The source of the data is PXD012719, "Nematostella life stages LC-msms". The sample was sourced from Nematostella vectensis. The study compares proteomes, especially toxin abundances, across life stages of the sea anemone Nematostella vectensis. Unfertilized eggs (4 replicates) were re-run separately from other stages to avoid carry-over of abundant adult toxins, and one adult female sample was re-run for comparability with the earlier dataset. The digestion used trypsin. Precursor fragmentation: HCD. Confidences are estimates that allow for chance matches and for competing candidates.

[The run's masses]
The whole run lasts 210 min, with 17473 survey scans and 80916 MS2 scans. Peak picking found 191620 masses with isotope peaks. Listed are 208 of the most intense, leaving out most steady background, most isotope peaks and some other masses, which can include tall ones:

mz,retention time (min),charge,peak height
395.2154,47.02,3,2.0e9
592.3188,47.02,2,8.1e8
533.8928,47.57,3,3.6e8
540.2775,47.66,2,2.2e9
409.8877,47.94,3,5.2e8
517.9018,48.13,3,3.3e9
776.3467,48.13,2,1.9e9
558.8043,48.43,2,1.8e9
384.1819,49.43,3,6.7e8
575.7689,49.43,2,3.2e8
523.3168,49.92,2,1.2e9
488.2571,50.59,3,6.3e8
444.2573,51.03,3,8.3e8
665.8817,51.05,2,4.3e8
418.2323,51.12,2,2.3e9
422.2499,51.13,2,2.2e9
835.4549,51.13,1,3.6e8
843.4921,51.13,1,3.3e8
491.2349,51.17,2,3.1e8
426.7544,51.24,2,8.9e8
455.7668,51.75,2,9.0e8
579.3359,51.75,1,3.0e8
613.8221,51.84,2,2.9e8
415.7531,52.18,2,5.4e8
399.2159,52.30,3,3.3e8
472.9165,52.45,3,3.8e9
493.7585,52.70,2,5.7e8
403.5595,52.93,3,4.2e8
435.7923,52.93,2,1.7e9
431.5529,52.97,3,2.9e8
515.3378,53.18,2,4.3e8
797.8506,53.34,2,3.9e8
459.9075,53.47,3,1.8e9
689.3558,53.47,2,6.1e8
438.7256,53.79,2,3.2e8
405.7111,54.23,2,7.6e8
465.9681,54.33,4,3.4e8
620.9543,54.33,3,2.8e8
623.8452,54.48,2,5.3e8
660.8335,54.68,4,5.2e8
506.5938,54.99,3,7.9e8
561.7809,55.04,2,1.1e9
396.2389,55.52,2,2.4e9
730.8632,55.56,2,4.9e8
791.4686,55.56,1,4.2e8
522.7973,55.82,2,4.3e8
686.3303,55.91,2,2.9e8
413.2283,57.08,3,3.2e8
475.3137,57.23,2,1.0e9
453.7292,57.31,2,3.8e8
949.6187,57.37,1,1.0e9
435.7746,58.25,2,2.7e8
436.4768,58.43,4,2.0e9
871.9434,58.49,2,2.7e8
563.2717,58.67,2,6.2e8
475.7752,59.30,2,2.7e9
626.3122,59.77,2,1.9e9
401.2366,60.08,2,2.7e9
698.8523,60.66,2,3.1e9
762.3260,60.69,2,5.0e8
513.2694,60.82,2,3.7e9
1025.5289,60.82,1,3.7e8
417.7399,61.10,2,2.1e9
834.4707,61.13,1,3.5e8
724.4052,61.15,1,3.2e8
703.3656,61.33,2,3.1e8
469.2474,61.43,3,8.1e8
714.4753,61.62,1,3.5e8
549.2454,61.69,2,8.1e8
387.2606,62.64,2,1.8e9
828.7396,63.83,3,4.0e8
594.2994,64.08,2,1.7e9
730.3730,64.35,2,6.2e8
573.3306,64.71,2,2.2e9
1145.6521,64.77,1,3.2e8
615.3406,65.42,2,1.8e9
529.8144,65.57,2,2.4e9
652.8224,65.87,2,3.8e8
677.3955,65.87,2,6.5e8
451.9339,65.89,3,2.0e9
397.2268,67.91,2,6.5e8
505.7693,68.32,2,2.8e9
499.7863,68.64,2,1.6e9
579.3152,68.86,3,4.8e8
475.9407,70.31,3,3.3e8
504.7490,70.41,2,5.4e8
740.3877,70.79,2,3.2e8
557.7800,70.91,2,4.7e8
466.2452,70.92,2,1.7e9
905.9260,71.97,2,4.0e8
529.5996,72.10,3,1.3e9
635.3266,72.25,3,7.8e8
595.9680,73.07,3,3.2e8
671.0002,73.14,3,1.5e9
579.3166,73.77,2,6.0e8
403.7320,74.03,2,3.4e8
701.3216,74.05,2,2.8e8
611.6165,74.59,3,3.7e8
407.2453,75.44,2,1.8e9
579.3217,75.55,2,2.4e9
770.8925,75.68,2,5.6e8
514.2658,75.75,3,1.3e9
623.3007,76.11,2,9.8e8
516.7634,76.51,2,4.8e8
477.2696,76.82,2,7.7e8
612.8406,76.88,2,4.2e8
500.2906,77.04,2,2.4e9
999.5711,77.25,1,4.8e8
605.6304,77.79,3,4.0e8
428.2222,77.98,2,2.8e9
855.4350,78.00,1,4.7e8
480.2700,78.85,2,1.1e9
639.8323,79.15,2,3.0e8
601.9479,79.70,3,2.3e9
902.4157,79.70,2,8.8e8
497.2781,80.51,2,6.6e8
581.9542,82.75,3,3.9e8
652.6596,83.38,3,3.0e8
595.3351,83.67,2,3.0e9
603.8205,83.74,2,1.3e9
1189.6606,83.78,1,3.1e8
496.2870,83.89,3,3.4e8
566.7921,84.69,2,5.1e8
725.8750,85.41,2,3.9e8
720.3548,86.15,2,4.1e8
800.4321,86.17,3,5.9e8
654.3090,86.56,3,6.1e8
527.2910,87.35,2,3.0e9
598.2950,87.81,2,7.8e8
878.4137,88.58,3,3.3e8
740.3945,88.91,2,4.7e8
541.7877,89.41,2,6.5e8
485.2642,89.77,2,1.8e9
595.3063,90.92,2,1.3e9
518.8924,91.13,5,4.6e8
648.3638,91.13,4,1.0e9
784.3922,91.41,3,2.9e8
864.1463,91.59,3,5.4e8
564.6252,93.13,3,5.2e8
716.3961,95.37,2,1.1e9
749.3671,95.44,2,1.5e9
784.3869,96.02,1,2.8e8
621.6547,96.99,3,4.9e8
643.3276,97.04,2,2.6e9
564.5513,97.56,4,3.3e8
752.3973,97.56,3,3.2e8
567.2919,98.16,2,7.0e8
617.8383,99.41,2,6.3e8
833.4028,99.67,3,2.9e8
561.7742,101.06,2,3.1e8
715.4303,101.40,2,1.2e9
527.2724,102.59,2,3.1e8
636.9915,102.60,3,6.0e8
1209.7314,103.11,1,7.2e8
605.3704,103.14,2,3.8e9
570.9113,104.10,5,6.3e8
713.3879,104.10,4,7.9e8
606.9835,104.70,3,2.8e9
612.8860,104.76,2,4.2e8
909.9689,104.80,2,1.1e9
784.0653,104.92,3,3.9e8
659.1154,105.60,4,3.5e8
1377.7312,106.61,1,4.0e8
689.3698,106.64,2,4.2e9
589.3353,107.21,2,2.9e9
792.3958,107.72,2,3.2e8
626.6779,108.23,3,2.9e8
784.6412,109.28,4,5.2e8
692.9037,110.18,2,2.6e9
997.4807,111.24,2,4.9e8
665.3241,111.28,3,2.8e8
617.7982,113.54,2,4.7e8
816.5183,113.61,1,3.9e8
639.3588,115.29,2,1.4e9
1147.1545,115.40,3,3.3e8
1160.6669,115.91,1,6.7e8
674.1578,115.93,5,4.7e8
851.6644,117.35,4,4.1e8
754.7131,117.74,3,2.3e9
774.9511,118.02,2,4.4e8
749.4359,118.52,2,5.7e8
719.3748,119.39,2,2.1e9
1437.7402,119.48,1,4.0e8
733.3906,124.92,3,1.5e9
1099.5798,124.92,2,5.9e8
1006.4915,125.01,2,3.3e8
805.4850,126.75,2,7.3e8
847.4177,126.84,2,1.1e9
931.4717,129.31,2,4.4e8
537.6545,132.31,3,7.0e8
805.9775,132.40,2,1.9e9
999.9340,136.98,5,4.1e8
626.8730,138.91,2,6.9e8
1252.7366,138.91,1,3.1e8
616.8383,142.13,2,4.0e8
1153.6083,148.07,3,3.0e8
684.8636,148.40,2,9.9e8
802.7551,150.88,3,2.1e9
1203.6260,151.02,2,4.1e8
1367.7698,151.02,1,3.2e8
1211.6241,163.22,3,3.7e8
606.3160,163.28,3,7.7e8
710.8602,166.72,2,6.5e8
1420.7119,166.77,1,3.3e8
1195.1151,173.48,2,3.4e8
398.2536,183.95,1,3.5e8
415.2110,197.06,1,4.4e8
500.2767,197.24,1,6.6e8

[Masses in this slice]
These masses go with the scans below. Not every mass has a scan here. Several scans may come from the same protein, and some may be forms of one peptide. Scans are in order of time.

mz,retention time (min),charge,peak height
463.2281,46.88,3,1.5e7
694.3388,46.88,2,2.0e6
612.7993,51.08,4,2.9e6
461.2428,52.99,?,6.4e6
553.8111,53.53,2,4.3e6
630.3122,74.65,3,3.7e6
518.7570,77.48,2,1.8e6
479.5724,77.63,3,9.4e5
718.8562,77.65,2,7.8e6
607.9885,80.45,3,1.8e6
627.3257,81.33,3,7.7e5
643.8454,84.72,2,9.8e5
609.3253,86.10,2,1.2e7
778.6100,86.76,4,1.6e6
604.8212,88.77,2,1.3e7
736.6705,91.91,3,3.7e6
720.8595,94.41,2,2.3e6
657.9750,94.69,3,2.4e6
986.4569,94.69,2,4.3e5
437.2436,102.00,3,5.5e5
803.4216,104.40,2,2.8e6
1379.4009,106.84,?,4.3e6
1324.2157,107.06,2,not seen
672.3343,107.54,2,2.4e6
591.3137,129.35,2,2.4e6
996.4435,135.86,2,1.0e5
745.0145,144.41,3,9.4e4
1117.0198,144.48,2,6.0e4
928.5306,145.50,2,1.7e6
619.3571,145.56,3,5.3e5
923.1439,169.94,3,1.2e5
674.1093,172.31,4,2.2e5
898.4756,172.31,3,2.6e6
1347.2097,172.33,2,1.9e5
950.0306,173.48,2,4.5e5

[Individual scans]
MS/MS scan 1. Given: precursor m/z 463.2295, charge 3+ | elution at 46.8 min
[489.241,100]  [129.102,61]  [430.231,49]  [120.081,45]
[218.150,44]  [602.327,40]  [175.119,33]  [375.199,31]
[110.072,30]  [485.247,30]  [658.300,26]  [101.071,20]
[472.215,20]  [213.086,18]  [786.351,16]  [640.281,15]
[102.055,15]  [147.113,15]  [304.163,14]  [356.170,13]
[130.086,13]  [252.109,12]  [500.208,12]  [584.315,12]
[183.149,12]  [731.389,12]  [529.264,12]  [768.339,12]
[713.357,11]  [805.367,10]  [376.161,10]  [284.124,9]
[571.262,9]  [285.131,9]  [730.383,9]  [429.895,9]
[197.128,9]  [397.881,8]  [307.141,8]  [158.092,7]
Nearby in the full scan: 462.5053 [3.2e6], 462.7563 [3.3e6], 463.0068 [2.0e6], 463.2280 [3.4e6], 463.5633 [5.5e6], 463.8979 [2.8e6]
Fragment annotation: 101.071 is Imm-Q; 102.055 is Imm-E; 110.072 is Imm-H; 120.081 is Imm-F; 158.092 is y_1-NH3; 175.119 is y_1; 252.109 is internal HN; 304.163 is y_2; 356.170 is b_3; 375.199 is y_3; 430.231 is internal TSQI; 472.215 is y_4-NH3; 489.241 is y_4; 571.262 is b_5; 584.315 is y_5-H2O; 602.327 is y_5; 640.281 is b_6-H2O; 658.300 is b_6; 713.357 is y_6-NH3; 730.383 is y_6; 768.339 is b_7-H2O; 786.351 is b_7
ID: AFHNTSQINAER, 99%
From: T-complex protein 1 subunit alpha (NEMVEDRAFT_v1g109595, A7S924)

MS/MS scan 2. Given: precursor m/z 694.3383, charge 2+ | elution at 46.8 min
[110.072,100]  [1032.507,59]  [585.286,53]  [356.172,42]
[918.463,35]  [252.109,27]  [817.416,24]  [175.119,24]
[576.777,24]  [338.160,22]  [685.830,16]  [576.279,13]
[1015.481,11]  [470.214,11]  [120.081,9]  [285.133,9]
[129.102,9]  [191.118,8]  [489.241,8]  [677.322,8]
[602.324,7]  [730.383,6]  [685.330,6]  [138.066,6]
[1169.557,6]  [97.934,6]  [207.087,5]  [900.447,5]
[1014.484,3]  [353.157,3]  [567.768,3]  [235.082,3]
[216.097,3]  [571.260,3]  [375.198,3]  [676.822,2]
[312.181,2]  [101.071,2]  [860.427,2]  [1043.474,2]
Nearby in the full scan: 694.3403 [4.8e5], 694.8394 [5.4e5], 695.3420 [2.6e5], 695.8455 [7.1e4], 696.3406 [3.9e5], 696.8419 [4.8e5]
Same neutral mass as scan 1, in a different charge state and at about the same time. Recurring here: scan 1's b_3, b_5, y_1, y_3, y_4, y_5 and y_6.
Fragment annotation: 101.071 is Imm-Q; 110.072 is Imm-H; 120.081 is Imm-F; 175.119 is y_1; 191.118 is a_2; 216.097 is internal NT; 252.109 is internal HN; 285.133 is internal FH; 338.160 is b_3-H2O; 353.157 is internal HNT; 356.172 is b_3; 375.198 is y_3; 470.214 is b_4; 489.241 is y_4; 571.260 is b_5; 576.279 is y_10-H2O²⁺; 576.777 is y_10-NH3²⁺; 585.286 is y_10²⁺; 602.324 is y_5; 685.330 is precursor-H2O²⁺; 685.830 is precursor-NH3²⁺; 730.383 is y_6; 817.416 is y_7; 900.447 is y_8-H2O; 918.463 is y_8; 1015.481 is y_9-NH3; 1032.507 is y_9; 1169.557 is y_10
ID: AFHNTSQINAER, 99%
From: T-complex protein 1 subunit alpha (NEMVEDRAFT_v1g109595, A7S924)

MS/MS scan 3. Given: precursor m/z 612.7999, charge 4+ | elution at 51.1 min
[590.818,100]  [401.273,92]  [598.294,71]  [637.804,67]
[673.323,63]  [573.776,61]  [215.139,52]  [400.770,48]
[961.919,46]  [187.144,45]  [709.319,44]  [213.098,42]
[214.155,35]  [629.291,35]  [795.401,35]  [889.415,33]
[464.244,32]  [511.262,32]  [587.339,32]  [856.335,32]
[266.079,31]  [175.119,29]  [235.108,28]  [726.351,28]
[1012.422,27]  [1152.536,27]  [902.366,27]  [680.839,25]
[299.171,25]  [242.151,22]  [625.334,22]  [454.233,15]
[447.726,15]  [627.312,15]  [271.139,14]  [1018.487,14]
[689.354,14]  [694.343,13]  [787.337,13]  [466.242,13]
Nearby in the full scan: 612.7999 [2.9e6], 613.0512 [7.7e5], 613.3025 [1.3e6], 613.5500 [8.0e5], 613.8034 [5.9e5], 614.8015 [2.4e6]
Fragment annotation: 187.144 is a_2; 213.098 is y_2; 215.139 is b_2; 299.171 is internal GQL; 511.262 is y_5; 598.294 is y_6; 680.839 is b_12²⁺; 709.319 is y_7-NH3; 726.351 is y_7; 889.415 is y_8
ID: LTPEKKEEGGYQQAYQSGQLHG, 90%
From: T-complex protein 1 subunit alpha (NEMVEDRAFT_v1g109595, A7S924)

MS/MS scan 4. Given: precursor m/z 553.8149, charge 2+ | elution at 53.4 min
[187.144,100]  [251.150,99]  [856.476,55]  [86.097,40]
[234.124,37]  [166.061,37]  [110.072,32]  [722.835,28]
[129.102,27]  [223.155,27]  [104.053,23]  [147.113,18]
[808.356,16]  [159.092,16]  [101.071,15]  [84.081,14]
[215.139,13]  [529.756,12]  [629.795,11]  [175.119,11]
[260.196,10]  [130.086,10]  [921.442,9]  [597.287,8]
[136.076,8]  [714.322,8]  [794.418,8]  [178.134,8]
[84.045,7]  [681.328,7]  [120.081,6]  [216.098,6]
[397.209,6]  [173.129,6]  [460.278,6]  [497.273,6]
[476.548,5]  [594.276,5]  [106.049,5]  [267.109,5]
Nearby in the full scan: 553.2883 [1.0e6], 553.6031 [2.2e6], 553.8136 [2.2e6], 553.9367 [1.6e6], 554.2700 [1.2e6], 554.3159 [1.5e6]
Fragment annotation: 84.045 is Imm-E-H2O; 84.081 is Imm-K-NH3; 86.097 is Imm-L/I; 110.072 is Imm-H; 129.102 is y_1-H2O; 130.086 is y_1-NH3; 147.113 is y_1; 223.155 is a_2; 251.150 is b_2; 260.196 is y_2; 397.209 is internal PLAD; 460.278 is y_4; 497.273 is y_9²⁺; 597.287 is internal PLADAE; 856.476 is y_8
ID: LHPLADAELK, 99%
From: Peptidase M3A/M3B catalytic domain-containing protein (NEMVEDRAFT_v1g178888, A7RJZ8)

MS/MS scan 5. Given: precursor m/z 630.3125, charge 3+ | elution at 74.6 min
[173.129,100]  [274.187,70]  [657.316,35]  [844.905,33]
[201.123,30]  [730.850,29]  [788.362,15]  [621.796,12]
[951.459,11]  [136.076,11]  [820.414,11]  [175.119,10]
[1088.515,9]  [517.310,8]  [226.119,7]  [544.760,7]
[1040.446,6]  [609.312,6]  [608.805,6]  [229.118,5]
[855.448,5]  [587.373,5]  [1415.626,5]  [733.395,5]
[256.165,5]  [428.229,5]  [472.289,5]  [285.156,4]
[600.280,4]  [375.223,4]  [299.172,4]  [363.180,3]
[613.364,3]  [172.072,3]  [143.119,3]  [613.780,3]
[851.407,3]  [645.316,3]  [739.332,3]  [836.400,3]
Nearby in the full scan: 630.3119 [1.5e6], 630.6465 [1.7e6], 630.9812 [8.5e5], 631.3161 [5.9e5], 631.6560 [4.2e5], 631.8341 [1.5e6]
Fragment annotation: 173.129 is a_2; 175.119 is y_1; 201.123 is b_2; 226.119 is internal PQ; 229.118 is internal LD; 274.187 is y_2; 363.180 is internal PQH; 517.310 is y_4; 544.760 is y_9²⁺; 600.280 is y_10-NH3²⁺; 657.316 is y_11²⁺; 730.850 is y_12²⁺; 788.362 is y_13²⁺; 820.414 is y_7; 836.400 is y_14-NH3²⁺; 844.905 is y_14²⁺; 951.459 is y_8; 1088.515 is y_9
ID: SILDFPQHMSTDKDVR, 99%
From: Peptidase M3A/M3B catalytic domain-containing protein (NEMVEDRAFT_v1g178888, A7RJZ8)

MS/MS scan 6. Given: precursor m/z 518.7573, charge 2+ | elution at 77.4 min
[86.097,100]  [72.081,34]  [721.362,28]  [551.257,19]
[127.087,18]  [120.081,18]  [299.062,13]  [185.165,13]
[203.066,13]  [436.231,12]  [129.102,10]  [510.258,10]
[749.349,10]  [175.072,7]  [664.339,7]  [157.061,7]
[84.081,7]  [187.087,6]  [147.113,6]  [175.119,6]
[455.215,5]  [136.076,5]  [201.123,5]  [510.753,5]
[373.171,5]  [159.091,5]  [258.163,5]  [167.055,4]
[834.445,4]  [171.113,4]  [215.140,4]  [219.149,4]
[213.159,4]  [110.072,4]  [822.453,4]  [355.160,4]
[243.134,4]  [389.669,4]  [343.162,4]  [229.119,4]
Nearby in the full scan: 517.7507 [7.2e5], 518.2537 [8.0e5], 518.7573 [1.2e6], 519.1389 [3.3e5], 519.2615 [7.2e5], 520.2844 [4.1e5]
Fragment annotation: 86.097 is Imm-L/I; 120.081 is Imm-F; 171.113 is internal LG; 175.072 is a_2; 175.119 is y_1; 201.123 is internal DL-CO; 203.066 is b_2; 229.119 is internal DL; 355.160 is b_4-H2O; 373.171 is b_4; 436.231 is y_3; 551.257 is y_4; 664.339 is y_5; 721.362 is y_6; 834.445 is y_7
ID: SDLGIDFNR, 99%
From: Peptidase M3A/M3B catalytic domain-containing protein (NEMVEDRAFT_v1g178888, A7RJZ8)

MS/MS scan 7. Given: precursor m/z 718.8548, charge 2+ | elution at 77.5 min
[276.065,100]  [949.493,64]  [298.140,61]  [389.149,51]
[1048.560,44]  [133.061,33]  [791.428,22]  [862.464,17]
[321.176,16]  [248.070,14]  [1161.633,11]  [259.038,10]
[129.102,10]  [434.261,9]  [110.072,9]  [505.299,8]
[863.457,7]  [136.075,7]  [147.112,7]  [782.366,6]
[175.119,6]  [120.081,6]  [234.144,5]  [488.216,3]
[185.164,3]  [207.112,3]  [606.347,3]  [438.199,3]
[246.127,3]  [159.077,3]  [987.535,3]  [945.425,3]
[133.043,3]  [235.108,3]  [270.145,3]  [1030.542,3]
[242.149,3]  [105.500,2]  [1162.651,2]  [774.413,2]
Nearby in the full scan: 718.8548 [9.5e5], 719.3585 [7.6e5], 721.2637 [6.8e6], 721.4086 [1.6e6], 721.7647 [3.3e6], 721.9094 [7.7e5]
Fragment annotation: 129.102 is y_1-H2O; 133.043 is Imm-C(cam); 147.112 is y_1; 159.077 is internal SA; 234.144 is y_2; 248.070 is a_2; 276.065 is b_2; 321.176 is y_3; 389.149 is b_3; 434.261 is y_4; 488.216 is b_4; 505.299 is y_5; 606.347 is y_6; 791.428 is y_8; 862.464 is y_9; 949.493 is y_10; 1030.542 is y_11-H2O; 1048.560 is y_11; 1161.633 is y_12
ID: DC[Carbamidomethyl]IVSAANTALSSK, 99%
From: T-complex protein 1 subunit alpha (NEMVEDRAFT_v1g109595, A7S924)

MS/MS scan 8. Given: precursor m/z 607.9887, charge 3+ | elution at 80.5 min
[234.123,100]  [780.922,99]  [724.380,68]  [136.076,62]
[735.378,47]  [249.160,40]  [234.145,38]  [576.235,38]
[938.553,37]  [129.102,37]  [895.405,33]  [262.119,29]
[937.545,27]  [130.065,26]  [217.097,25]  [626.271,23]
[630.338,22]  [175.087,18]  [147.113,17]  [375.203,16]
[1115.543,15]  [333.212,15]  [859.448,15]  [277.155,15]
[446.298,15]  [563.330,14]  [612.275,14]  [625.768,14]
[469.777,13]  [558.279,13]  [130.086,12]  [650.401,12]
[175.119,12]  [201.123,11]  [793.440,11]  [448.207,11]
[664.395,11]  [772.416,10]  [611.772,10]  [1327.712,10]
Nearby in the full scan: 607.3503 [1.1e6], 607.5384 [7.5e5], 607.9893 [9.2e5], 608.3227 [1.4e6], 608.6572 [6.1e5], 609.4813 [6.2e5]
Fragment annotation: 129.102 is y_1-H2O; 130.086 is y_1-NH3; 147.113 is y_1; 234.123 is a_2; 234.145 is y_2; 262.119 is b_2; 333.212 is y_3; 375.203 is b_3; 446.298 is y_4; 724.380 is y_13²⁺; 772.416 is y_14-NH3²⁺; 780.922 is y_14²⁺; 793.440 is y_7
ID: NFLGREPSQEAFLVSK, 99%
From: Peptidase M3A/M3B catalytic domain-containing protein (NEMVEDRAFT_v1g178888, A7RJZ8)

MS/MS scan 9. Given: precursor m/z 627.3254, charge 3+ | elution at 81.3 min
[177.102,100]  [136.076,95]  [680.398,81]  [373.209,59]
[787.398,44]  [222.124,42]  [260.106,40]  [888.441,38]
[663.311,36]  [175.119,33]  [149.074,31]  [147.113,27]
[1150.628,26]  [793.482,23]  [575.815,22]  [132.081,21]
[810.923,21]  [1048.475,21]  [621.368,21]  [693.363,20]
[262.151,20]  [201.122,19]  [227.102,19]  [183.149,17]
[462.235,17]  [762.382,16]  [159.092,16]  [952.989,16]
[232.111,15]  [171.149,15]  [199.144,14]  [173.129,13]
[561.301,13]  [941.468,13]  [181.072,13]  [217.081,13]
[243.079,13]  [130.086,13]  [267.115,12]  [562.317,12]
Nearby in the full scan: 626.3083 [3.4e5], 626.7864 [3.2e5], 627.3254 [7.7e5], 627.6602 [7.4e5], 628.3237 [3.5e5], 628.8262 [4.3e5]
Fragment annotation: 130.086 is y_1-NH3; 136.076 is Imm-Y; 147.113 is y_1; 232.111 is a_2; 243.079 is b_2-NH3; 260.106 is b_2; 373.209 is y_3; 621.368 is y_11²⁺; 680.398 is y_6; 793.482 is y_7
ID: MQESYPTHIIPPLPEK, 90%
From: PX domain-containing protein (NEMVEDRAFT_v1g87802, A7RNQ3)

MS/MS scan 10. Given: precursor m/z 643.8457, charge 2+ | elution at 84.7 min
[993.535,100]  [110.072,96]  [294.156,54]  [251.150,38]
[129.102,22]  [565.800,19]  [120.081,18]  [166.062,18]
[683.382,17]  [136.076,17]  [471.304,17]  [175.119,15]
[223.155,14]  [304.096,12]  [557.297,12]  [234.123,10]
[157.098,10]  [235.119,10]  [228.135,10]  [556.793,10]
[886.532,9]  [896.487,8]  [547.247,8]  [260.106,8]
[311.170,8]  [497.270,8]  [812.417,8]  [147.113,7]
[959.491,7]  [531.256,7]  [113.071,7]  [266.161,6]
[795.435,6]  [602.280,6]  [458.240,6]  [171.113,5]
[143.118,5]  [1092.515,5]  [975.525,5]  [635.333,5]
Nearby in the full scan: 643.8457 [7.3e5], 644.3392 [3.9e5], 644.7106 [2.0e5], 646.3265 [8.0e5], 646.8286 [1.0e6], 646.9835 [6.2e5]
Fragment annotation: 110.072 is Imm-H; 129.102 is a_1; 136.076 is Imm-Y; 157.098 is b_1; 175.119 is y_1; 235.119 is internal HP; 266.161 is a_2; 294.156 is b_2; 497.270 is y_9²⁺; 556.793 is b_10²⁺; 557.297 is b_10²⁺ isotope; 565.800 is y_10²⁺; 635.333 is precursor-NH3²⁺; 795.435 is y_7; 896.487 is y_8; 975.525 is y_9-H2O; 993.535 is y_9
ID: [Carbamyl]-IHPTSIISGYR, 85%
From: T-complex protein 1 subunit alpha (NEMVEDRAFT_v1g109595, A7S924)

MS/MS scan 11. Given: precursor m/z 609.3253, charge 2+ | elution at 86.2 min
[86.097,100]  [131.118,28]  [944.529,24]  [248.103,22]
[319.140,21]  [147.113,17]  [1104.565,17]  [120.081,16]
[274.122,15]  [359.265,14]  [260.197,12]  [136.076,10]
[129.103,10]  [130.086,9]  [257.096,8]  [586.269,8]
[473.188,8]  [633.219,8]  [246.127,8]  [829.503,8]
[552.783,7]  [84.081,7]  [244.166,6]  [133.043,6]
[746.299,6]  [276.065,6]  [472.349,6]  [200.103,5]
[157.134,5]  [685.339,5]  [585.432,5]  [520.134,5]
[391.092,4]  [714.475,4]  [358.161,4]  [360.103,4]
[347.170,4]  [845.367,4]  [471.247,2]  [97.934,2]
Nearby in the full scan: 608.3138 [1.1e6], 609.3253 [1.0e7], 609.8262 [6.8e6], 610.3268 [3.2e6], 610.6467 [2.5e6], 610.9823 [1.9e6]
Fragment annotation: 84.081 is Imm-K-NH3; 86.097 is Imm-L/I; 129.103 is y_1-H2O; 130.086 is y_1-NH3; 133.043 is Imm-C(cam); 147.113 is y_1; 246.127 is a_2; 260.197 is y_2; 274.122 is b_2; 276.065 is internal C[Carbamidomethyl]D; 358.161 is internal DEL; 359.265 is y_3; 360.103 is internal DDE; 391.092 is internal C[Carbamidomethyl]DD; 471.247 is internal DELI; 472.349 is y_4; 473.188 is internal DDEL; 520.134 is internal C[Carbamidomethyl]DDE; 552.783 is y_9²⁺; 585.432 is y_5; 633.219 is b_5; 714.475 is y_6; 746.299 is b_6; 829.503 is y_7; 944.529 is y_8; 1104.565 is y_9
ID: IC[Carbamidomethyl]DDELIVIK, 99%
From: T-complex protein 1 subunit alpha (NEMVEDRAFT_v1g109595, A7S924)

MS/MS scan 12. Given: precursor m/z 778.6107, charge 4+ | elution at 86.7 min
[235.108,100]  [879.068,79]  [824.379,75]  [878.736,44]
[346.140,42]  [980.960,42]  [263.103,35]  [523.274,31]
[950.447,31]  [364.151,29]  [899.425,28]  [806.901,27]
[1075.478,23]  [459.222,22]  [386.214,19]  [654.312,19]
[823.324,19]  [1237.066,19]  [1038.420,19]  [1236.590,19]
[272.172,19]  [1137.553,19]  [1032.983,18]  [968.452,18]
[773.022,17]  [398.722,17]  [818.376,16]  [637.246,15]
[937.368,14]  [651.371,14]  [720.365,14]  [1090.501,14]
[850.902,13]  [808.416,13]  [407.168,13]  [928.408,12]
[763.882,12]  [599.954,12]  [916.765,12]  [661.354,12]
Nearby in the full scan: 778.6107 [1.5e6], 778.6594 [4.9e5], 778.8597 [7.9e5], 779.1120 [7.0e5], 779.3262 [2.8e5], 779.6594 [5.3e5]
Fragment annotation: 235.108 is a_2; 263.103 is b_2; 272.172 is y_2; 346.140 is b_3-H2O; 364.151 is b_3; 386.214 is y_3; 407.168 is internal PGHD; 459.222 is b_4-H2O; 523.274 is y_4; 651.371 is y_5; 773.022 is y_20³⁺; 806.901 is y_14²⁺; 824.379 is y_22³⁺; 878.736 is y_23³⁺; 879.068 is y_23³⁺ isotope; 1032.983 is y_18²⁺; 1090.501 is y_19²⁺
ID: DFTLYPGHDYTGMSSTTVDEELKHNPR with an M+1 precursor, 99%
From: Persulfide dioxygenase ETHE1, mitochondrial (NEMVEDRAFT_v1g184895, A7S2J6)

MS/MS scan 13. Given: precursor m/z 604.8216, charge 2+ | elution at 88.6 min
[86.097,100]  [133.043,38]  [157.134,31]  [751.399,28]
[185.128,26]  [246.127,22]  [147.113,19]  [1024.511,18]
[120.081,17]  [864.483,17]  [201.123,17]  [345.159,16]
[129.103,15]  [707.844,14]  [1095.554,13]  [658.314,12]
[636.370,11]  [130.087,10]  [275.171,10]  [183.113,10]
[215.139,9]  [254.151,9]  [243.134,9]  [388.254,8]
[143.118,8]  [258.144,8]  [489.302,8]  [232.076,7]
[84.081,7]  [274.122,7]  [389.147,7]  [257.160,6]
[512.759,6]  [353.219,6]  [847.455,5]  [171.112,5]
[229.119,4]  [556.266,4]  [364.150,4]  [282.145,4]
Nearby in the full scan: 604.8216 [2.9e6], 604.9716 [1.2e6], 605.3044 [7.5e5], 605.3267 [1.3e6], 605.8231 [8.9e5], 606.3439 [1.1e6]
Fragment annotation: 84.081 is Imm-K-NH3; 86.097 is Imm-L/I; 120.081 is Imm-F; 129.103 is y_1-H2O; 130.087 is y_1-NH3; 133.043 is Imm-C(cam); 147.113 is y_1; 157.134 is a_2; 185.128 is b_2; 201.123 is internal LD-CO; 215.139 is internal TL; 229.119 is internal LD; 232.076 is internal AC[Carbamidomethyl]; 246.127 is internal C[Carbamidomethyl]L-CO; 257.160 is y_2-H2O; 258.144 is y_2-NH3; 274.122 is internal C[Carbamidomethyl]L; 275.171 is y_2; 345.159 is b_3; 364.150 is internal DFT; 388.254 is y_3; 389.147 is internal C[Carbamidomethyl]LD; 489.302 is y_4; 512.759 is y_8²⁺; 636.370 is y_5; 751.399 is y_6; 847.455 is y_7-NH3; 864.483 is y_7; 1024.511 is y_8; 1095.554 is y_9
ID: IAC[Carbamidomethyl]LDFTLQK, 99%
From: T-complex protein 1 subunit alpha (NEMVEDRAFT_v1g109595, A7S924)

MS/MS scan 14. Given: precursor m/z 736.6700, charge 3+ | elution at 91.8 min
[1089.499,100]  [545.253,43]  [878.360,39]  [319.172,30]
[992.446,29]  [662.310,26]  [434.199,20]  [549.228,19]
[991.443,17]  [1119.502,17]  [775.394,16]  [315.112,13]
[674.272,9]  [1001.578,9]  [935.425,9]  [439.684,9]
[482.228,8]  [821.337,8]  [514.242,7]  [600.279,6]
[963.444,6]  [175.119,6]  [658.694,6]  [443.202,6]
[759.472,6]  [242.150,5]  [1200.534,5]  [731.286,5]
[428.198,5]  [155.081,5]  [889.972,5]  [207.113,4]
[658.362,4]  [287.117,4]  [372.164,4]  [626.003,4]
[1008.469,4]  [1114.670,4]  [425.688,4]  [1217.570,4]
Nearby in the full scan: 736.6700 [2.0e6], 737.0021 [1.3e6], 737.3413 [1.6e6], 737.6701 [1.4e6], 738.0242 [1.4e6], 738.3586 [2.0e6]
Fragment annotation: 155.081 is internal PG; 175.119 is y_1; 207.113 is a_2; 242.150 is internal LQ; 315.112 is internal PGC[Carbamidomethyl]; 319.172 is y_3; 372.164 is b_3; 428.198 is internal PGC[Carbamidomethyl]L; 434.199 is y_4; 439.684 is b_8²⁺; 443.202 is b_4; 514.242 is b_5; 545.253 is y_10²⁺; 549.228 is y_5; 662.310 is y_6; 674.272 is b_6; 775.394 is y_7; 821.337 is b_7; 878.360 is b_8; 935.425 is y_8; 963.444 is a_9; 991.443 is b_9; 992.446 is y_9; 1089.499 is y_10; 1119.502 is b_10; 1200.534 is y_11-NH3
ID: FSHAAC[Carbamidomethyl]FGLQPGC[Carbamidomethyl]LLDDGSR, 99%
From: Peptidase M3A/M3B catalytic domain-containing protein (NEMVEDRAFT_v1g178888, A7RJZ8)

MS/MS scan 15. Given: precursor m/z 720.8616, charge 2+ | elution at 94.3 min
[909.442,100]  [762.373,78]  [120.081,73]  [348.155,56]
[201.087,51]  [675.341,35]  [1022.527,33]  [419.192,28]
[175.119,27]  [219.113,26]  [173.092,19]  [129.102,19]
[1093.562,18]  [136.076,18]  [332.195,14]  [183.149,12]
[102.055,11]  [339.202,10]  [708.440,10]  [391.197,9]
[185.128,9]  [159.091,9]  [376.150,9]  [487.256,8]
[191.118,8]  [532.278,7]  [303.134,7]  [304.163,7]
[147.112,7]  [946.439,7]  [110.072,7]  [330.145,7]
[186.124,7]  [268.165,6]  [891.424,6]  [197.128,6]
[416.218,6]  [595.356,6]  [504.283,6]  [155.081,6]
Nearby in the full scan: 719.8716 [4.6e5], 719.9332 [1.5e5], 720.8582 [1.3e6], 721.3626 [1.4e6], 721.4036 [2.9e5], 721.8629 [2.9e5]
Fragment annotation: 102.055 is Imm-E; 120.081 is Imm-F; 173.092 is a_2; 175.119 is y_1; 185.128 is internal AL; 191.118 is internal FA-CO; 201.087 is b_2; 219.113 is internal FA; 304.163 is y_2; 330.145 is b_3-H2O; 332.195 is internal FAL; 348.155 is b_3; 391.197 is a_4; 419.192 is b_4; 504.283 is a_5; 532.278 is b_5; 675.341 is y_6; 762.373 is y_7; 891.424 is y_8-H2O; 909.442 is y_8; 1022.527 is y_9; 1093.562 is y_10
ID: AEFALFSGTNVER, 99%
From: Peptidase M3A/M3B catalytic domain-containing protein (NEMVEDRAFT_v1g178888, A7RJZ8)

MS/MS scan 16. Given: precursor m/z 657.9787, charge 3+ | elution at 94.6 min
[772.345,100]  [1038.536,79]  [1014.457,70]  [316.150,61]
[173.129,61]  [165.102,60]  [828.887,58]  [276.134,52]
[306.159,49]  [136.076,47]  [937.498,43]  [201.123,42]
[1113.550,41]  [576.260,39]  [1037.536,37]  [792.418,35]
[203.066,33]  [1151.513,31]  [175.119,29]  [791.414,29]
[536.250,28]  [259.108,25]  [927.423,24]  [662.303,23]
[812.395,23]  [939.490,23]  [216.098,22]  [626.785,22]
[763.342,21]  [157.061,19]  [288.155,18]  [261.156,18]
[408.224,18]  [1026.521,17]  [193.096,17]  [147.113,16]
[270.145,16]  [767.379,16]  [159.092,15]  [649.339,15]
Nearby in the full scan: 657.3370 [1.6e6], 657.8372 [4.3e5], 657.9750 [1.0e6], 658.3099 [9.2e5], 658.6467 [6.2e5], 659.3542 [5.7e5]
Fragment annotation: 136.076 is Imm-Y; 175.119 is y_1; 203.066 is b_2; 288.155 is a_3; 306.159 is y_2; 316.150 is b_3; 536.250 is y_4; 576.260 is y_9²⁺; 626.785 is y_10²⁺; 649.339 is y_5; 763.342 is y_13-H2O²⁺; 772.345 is y_13²⁺; 812.395 is y_6; 828.887 is y_14²⁺; 927.423 is y_7; 1014.457 is y_8; 1151.513 is y_9
ID: SDILGYATHSDYITEMR, 99%
From: Peptidase M3A/M3B catalytic domain-containing protein (NEMVEDRAFT_v1g178888, A7RJZ8)

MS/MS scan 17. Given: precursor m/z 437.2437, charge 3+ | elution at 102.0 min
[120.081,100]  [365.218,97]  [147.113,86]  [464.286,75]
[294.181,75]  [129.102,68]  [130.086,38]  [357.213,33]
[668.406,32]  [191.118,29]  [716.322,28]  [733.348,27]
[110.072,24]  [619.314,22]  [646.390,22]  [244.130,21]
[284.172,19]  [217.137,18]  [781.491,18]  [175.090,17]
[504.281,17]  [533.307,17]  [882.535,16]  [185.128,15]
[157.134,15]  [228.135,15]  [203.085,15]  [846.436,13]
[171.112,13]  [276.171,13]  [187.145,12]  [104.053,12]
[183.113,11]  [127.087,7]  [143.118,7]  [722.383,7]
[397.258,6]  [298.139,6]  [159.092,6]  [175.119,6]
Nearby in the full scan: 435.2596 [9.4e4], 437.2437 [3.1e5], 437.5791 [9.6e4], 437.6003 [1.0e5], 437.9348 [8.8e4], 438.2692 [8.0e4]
Fragment annotation: 120.081 is Imm-F; 129.102 is y_1-H2O; 130.086 is y_1-NH3; 143.118 is internal VA-CO; 147.113 is y_1; 171.112 is internal VA; 183.113 is y_3²⁺; 228.135 is internal NL; 244.130 is b_2; 276.171 is y_2-H2O; 294.181 is y_2; 357.213 is b_3; 365.218 is y_3; 464.286 is y_4; 504.281 is b_4; 619.314 is b_5; 716.322 is b_6-NH3; 733.348 is b_6; 846.436 is b_7
ID: KDIFDNLVAFK, 99%
From: Peptidase M3A/M3B catalytic domain-containing protein (NEMVEDRAFT_v1g178888, A7RJZ8)

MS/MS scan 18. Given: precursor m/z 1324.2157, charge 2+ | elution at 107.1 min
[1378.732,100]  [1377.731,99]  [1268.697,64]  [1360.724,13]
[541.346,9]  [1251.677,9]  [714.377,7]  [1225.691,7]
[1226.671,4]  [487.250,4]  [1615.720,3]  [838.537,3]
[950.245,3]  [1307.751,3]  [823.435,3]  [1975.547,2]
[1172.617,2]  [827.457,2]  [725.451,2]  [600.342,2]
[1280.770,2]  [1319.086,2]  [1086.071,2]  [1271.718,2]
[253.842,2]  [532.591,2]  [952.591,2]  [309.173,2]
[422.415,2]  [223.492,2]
Fragment annotation: none
ID: no peptide assigned

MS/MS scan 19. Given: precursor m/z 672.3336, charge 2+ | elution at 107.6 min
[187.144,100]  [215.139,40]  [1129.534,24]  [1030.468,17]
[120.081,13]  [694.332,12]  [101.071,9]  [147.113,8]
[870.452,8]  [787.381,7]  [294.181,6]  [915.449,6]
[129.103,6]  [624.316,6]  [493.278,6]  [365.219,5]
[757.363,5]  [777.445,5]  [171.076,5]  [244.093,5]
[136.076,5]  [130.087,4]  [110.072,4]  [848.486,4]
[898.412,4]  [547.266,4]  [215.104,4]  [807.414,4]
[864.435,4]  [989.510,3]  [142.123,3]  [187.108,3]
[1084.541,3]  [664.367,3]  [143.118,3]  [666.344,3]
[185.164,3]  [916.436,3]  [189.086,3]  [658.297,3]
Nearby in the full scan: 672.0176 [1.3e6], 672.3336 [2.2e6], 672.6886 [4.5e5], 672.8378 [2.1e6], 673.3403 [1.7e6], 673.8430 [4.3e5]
Fragment annotation: 101.071 is Imm-Q; 120.081 is Imm-F; 129.103 is y_1-H2O; 130.087 is y_1-NH3; 136.076 is Imm-Y; 147.113 is y_1; 187.108 is internal VD-CO; 187.144 is a_2; 215.104 is internal VD; 215.139 is b_2; 244.093 is internal DQ; 294.181 is y_2; 365.219 is y_3; 493.278 is y_4; 624.316 is y_5; 787.381 is y_6; 898.412 is y_7-NH3; 1030.468 is y_8; 1129.534 is y_9
ID: TIVDQYMQAFK, 90%
From: NADH dehydrogenase [ubiquinone] 1 beta subcomplex subunit 10 (NEMVEDRAFT_v1g210238, A7SCQ9)

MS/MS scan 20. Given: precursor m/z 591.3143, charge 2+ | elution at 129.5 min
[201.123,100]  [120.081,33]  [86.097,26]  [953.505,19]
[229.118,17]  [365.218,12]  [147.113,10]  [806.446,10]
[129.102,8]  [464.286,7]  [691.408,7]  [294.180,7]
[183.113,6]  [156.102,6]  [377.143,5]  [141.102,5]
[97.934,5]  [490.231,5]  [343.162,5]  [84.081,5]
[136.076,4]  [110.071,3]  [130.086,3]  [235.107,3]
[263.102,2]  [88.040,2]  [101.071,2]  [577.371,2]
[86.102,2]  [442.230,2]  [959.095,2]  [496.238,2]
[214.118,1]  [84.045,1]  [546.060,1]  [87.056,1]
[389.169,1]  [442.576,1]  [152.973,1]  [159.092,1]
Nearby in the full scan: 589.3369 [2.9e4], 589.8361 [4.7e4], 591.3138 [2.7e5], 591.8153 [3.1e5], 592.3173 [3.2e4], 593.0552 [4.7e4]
Relative to scan 17, this peptide measures about 128.10 Da lighter. The peaks in common include scan 17's y_1, y_2, y_3 and y_4. Moved by the same mass: scan 17's b_3 to 229.118 (b_2 here).
Fragment annotation: 84.081 is Imm-K-NH3; 86.097 is Imm-L/I; 87.056 is Imm-N; 88.040 is a_1; 120.081 is Imm-F; 129.102 is y_1-H2O; 130.086 is y_1-NH3; 147.113 is y_1; 201.123 is a_2; 229.118 is b_2; 235.107 is internal FD-CO; 263.102 is internal FD; 294.180 is y_2; 343.162 is internal DNL; 365.218 is y_3; 377.143 is internal FDN; 442.230 is internal DNLV; 464.286 is y_4; 490.231 is internal IFDN; 577.371 is y_5; 691.408 is y_6; 806.446 is y_7; 953.505 is y_8
ID: DIFDNLVAFK, 99%
From: Peptidase M3A/M3B catalytic domain-containing protein (NEMVEDRAFT_v1g178888, A7RJZ8)

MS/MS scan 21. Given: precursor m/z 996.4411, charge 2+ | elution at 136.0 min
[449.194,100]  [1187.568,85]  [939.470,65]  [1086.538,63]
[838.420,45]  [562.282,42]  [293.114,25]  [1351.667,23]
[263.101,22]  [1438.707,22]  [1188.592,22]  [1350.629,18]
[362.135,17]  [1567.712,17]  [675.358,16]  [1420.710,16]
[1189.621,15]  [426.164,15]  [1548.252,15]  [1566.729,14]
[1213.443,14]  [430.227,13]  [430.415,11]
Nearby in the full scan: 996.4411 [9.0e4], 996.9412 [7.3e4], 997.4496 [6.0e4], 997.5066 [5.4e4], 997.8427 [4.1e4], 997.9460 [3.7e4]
Fragment annotation: 263.101 is b_2; 293.114 is internal YE; 426.164 is b_3; 449.194 is y_4; 562.282 is y_5; 675.358 is y_6; 838.420 is y_7; 939.470 is y_8; 1086.538 is y_9; 1187.568 is y_10; 1350.629 is y_11; 1566.729 is y_13
ID: FDYESYTFTYLLGC[Carbamidomethyl]GR, 99%
From: Persulfide dioxygenase ETHE1, mitochondrial (NEMVEDRAFT_v1g184895, A7S2J6)

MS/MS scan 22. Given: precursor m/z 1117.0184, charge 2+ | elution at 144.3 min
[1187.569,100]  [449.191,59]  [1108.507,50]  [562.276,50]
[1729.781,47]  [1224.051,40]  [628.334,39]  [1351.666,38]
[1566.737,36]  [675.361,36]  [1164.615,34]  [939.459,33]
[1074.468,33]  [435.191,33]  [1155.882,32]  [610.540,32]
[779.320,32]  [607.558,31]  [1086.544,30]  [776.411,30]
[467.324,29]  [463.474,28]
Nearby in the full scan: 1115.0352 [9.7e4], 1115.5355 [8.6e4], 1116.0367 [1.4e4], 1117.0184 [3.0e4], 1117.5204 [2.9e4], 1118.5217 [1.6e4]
Compared with scan 21, this peptide measures about 241.15 Da heavier. Shared peaks include that scan's y_4, y_5, y_6, y_8, y_9, y_10 and y_13.
Fragment annotation: 449.191 is y_4; 562.276 is y_5; 675.361 is y_6; 779.320 is b_6-NH3; 939.459 is y_8; 1086.544 is y_9; 1108.507 is precursor-NH3²⁺; 1187.569 is y_10; 1566.737 is y_13; 1729.781 is y_14
ID: QLFDYESYTFTYLLGC[Carbamidomethyl]GR, 90%
From: Persulfide dioxygenase ETHE1, mitochondrial (NEMVEDRAFT_v1g184895, A7S2J6)

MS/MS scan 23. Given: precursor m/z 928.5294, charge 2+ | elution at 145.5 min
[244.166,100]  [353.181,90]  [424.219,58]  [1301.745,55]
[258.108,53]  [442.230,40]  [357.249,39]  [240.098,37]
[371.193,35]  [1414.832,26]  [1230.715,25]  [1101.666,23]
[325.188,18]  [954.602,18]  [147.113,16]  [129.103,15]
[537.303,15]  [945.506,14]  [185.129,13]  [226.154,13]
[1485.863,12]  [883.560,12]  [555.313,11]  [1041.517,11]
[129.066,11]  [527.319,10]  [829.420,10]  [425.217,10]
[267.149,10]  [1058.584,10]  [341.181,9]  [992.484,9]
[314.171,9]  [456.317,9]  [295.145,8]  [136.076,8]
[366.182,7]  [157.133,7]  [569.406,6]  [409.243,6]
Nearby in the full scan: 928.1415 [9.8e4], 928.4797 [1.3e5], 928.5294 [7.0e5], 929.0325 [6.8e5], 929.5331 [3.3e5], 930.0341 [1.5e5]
Fragment annotation: 129.103 is y_1-H2O; 147.113 is y_1; 157.133 is internal LA-CO; 185.129 is internal LA; 226.154 is y_2-H2O; 240.098 is b_2-H2O; 244.166 is y_2; 258.108 is b_2; 314.171 is internal IAE; 353.181 is b_3-H2O; 357.249 is y_3; 371.193 is b_3; 424.219 is b_4-H2O; 442.230 is b_4; 456.317 is y_4; 527.319 is a_5; 537.303 is b_5-H2O; 555.313 is b_5; 569.406 is y_5; 883.560 is y_8; 954.602 is y_9; 1101.666 is y_10; 1230.715 is y_11; 1301.745 is y_12; 1414.832 is y_13; 1485.863 is y_14
ID: EQLAIAEFANSLLVIPK, 99%
From: T-complex protein 1 subunit alpha (NEMVEDRAFT_v1g109595, A7S924)

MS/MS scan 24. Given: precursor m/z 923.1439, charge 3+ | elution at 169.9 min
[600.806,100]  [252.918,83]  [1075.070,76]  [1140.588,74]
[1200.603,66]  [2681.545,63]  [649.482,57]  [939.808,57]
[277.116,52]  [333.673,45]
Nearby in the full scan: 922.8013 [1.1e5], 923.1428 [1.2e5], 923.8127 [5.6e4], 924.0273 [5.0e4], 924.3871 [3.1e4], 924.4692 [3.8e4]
Fragment annotation: none
ID: none found

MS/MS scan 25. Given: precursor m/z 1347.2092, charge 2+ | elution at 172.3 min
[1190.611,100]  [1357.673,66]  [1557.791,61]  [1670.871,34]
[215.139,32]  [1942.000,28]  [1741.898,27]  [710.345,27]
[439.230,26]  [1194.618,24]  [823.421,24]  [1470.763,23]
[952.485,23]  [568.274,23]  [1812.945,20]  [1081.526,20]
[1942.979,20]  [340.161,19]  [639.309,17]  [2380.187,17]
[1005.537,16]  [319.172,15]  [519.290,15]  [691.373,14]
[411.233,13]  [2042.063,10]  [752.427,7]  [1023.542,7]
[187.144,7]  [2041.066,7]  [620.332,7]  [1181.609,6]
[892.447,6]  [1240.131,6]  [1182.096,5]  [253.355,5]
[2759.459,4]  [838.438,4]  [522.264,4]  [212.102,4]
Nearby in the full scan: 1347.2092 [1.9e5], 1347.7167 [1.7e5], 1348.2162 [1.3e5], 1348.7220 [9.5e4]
Fragment annotation: 187.144 is a_2; 212.102 is internal PGG; 215.139 is b_2; 319.172 is y_3; 340.161 is internal PGGGA; 439.230 is internal PGGGAV; 519.290 is y_5; 620.332 is y_6; 691.373 is y_7; 752.427 is b_9; 838.438 is y_8; 952.485 is y_9; 1005.537 is b_12-H2O; 1023.542 is b_12; 1081.526 is y_10; 1181.609 is y_24-H2O²⁺; 1182.096 is y_24-NH3²⁺; 1190.611 is y_24²⁺; 1194.618 is y_11; 1240.131 is y_25²⁺; 1357.673 is y_12; 1470.763 is y_13; 1557.791 is y_14; 1670.871 is y_15; 1741.898 is y_16; 1812.945 is y_17; 1942.000 is y_18; 2041.066 is y_19; 2042.063 is y_19 isotope; 2380.187 is y_24
ID: TLVPGGGAVEAALSIYLENFATSLGSR, 99%
From: T-complex protein 1 subunit alpha (NEMVEDRAFT_v1g109595, A7S924)

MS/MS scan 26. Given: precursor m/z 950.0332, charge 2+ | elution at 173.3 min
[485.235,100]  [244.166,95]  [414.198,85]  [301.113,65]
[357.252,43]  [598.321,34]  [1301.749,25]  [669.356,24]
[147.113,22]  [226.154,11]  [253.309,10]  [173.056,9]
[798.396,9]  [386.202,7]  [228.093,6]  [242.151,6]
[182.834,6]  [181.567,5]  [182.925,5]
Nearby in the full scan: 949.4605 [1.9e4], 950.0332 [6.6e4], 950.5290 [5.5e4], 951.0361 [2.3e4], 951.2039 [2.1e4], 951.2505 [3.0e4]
Compared with scan 23, this peptide measures about 43.01 Da heavier. The peaks in common include scan 23's y_1, y_2, y_3 and y_12. Moved by the same mass: scan 23's b_2 to 301.113, b_3 to 414.198, b_4 to 485.235, b_5 to 598.321.
Fragment annotation: 147.113 is y_1; 173.056 is b_1; 226.154 is y_2-H2O; 242.151 is internal QL; 244.166 is y_2; 301.113 is b_2; 357.252 is y_3; 386.202 is a_3; 414.198 is b_3; 485.235 is b_4; 598.321 is b_5; 669.356 is b_6; 798.396 is b_7; 1301.749 is y_12
ID: [Carbamyl]-EQLAIAEFANSLLVIPK, 90%
From: T-complex protein 1 subunit alpha (NEMVEDRAFT_v1g109595, A7S924)

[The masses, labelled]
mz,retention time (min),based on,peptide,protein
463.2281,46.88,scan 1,AFHNTSQINAER,T-complex protein 1 subunit alpha (A7S924)
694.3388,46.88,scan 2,AFHNTSQINAER,T-complex protein 1 subunit alpha (A7S924)
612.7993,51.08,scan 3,LTPEKKEEGGYQQAYQSGQLHG,T-complex protein 1 subunit alpha (A7S924)
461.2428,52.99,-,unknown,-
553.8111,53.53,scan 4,LHPLADAELK,Peptidase M3A/M3B catalytic domain-containing protein (A7RJZ8)
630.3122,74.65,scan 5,SILDFPQHMSTDKDVR,Peptidase M3A/M3B catalytic domain-containing protein (A7RJZ8)
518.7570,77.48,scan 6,SDLGIDFNR,Peptidase M3A/M3B catalytic domain-containing protein (A7RJZ8)
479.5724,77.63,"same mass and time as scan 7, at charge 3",DC[Carbamidomethyl]IVSAANTALSSK,T-complex protein 1 subunit alpha (A7S924)
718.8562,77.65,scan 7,DC[Carbamidomethyl]IVSAANTALSSK,T-complex protein 1 subunit alpha (A7S924)
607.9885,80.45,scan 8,NFLGREPSQEAFLVSK,Peptidase M3A/M3B catalytic domain-containing protein (A7RJZ8)
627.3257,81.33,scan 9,MQESYPTHIIPPLPEK,PX domain-containing protein (A7RNQ3)
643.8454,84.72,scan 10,[Carbamyl]-IHPTSIISGYR,T-complex protein 1 subunit alpha (A7S924)
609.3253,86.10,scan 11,IC[Carbamidomethyl]DDELIVIK,T-complex protein 1 subunit alpha (A7S924)
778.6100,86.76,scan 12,DFTLYPGHDYTGMSSTTVDEELKHNPR with an M+1 precursor,"Persulfide dioxygenase ETHE1, mitochondrial (A7S2J6)"
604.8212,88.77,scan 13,IAC[Carbamidomethyl]LDFTLQK,T-complex protein 1 subunit alpha (A7S924)
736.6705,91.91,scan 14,FSHAAC[Carbamidomethyl]FGLQPGC[Carbamidomethyl]LLDDGSR,Peptidase M3A/M3B catalytic domain-containing protein (A7RJZ8)
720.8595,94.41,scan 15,AEFALFSGTNVER,Peptidase M3A/M3B catalytic domain-containing protein (A7RJZ8)
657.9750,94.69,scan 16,SDILGYATHSDYITEMR,Peptidase M3A/M3B catalytic domain-containing protein (A7RJZ8)
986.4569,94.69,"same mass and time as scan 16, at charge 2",SDILGYATHSDYITEMR,Peptidase M3A/M3B catalytic domain-containing protein (A7RJZ8)
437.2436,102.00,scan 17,KDIFDNLVAFK,Peptidase M3A/M3B catalytic domain-containing protein (A7RJZ8)
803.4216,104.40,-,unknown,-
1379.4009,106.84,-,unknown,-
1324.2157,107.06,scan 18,unknown,-
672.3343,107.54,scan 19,TIVDQYMQAFK,NADH dehydrogenase [ubiquinone] 1 beta subcomplex subunit 10 (A7SCQ9)
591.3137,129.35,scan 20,DIFDNLVAFK,Peptidase M3A/M3B catalytic domain-containing protein (A7RJZ8)
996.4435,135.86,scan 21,FDYESYTFTYLLGC[Carbamidomethyl]GR,"Persulfide dioxygenase ETHE1, mitochondrial (A7S2J6)"
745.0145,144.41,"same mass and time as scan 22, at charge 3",QLFDYESYTFTYLLGC[Carbamidomethyl]GR,"Persulfide dioxygenase ETHE1, mitochondrial (A7S2J6)"
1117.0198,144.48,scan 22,QLFDYESYTFTYLLGC[Carbamidomethyl]GR,"Persulfide dioxygenase ETHE1, mitochondrial (A7S2J6)"
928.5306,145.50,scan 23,EQLAIAEFANSLLVIPK,T-complex protein 1 subunit alpha (A7S924)
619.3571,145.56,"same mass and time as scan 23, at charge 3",EQLAIAEFANSLLVIPK,T-complex protein 1 subunit alpha (A7S924)
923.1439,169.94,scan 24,unknown,-
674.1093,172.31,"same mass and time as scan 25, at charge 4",TLVPGGGAVEAALSIYLENFATSLGSR,T-complex protein 1 subunit alpha (A7S924)
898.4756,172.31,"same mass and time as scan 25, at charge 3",TLVPGGGAVEAALSIYLENFATSLGSR,T-complex protein 1 subunit alpha (A7S924)
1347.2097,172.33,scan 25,TLVPGGGAVEAALSIYLENFATSLGSR,T-complex protein 1 subunit alpha (A7S924)
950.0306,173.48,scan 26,[Carbamyl]-EQLAIAEFANSLLVIPK,T-complex protein 1 subunit alpha (A7S924)

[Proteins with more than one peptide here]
- Scans 1, 2, 3, 7, 10, 11, 13, 23, 25 and 26: 8 peptides of T-complex protein 1 subunit alpha (NEMVEDRAFT_v1g109595, A7S924). These scans cover residues 62-72, 96-109, 184-193, 306-315, 357-400, 419-430 and 483-504 of its 504 residues.
- Scans 4, 5, 6, 8, 14, 15, 16, 17 and 20: 9 peptides of Peptidase M3A/M3B catalytic domain-containing protein (NEMVEDRAFT_v1g178888, A7RJZ8). These scans cover residues 67-82, 103-113, 158-166, 253-269, 288-297, 408-427, 472-484 and 647-662 of its 666 residues.
- Scans 12, 21 and 22: 3 peptides of Persulfide dioxygenase ETHE1, mitochondrial (NEMVEDRAFT_v1g184895, A7S2J6). These scans cover residues 9-26 and 169-195 of its 242 residues.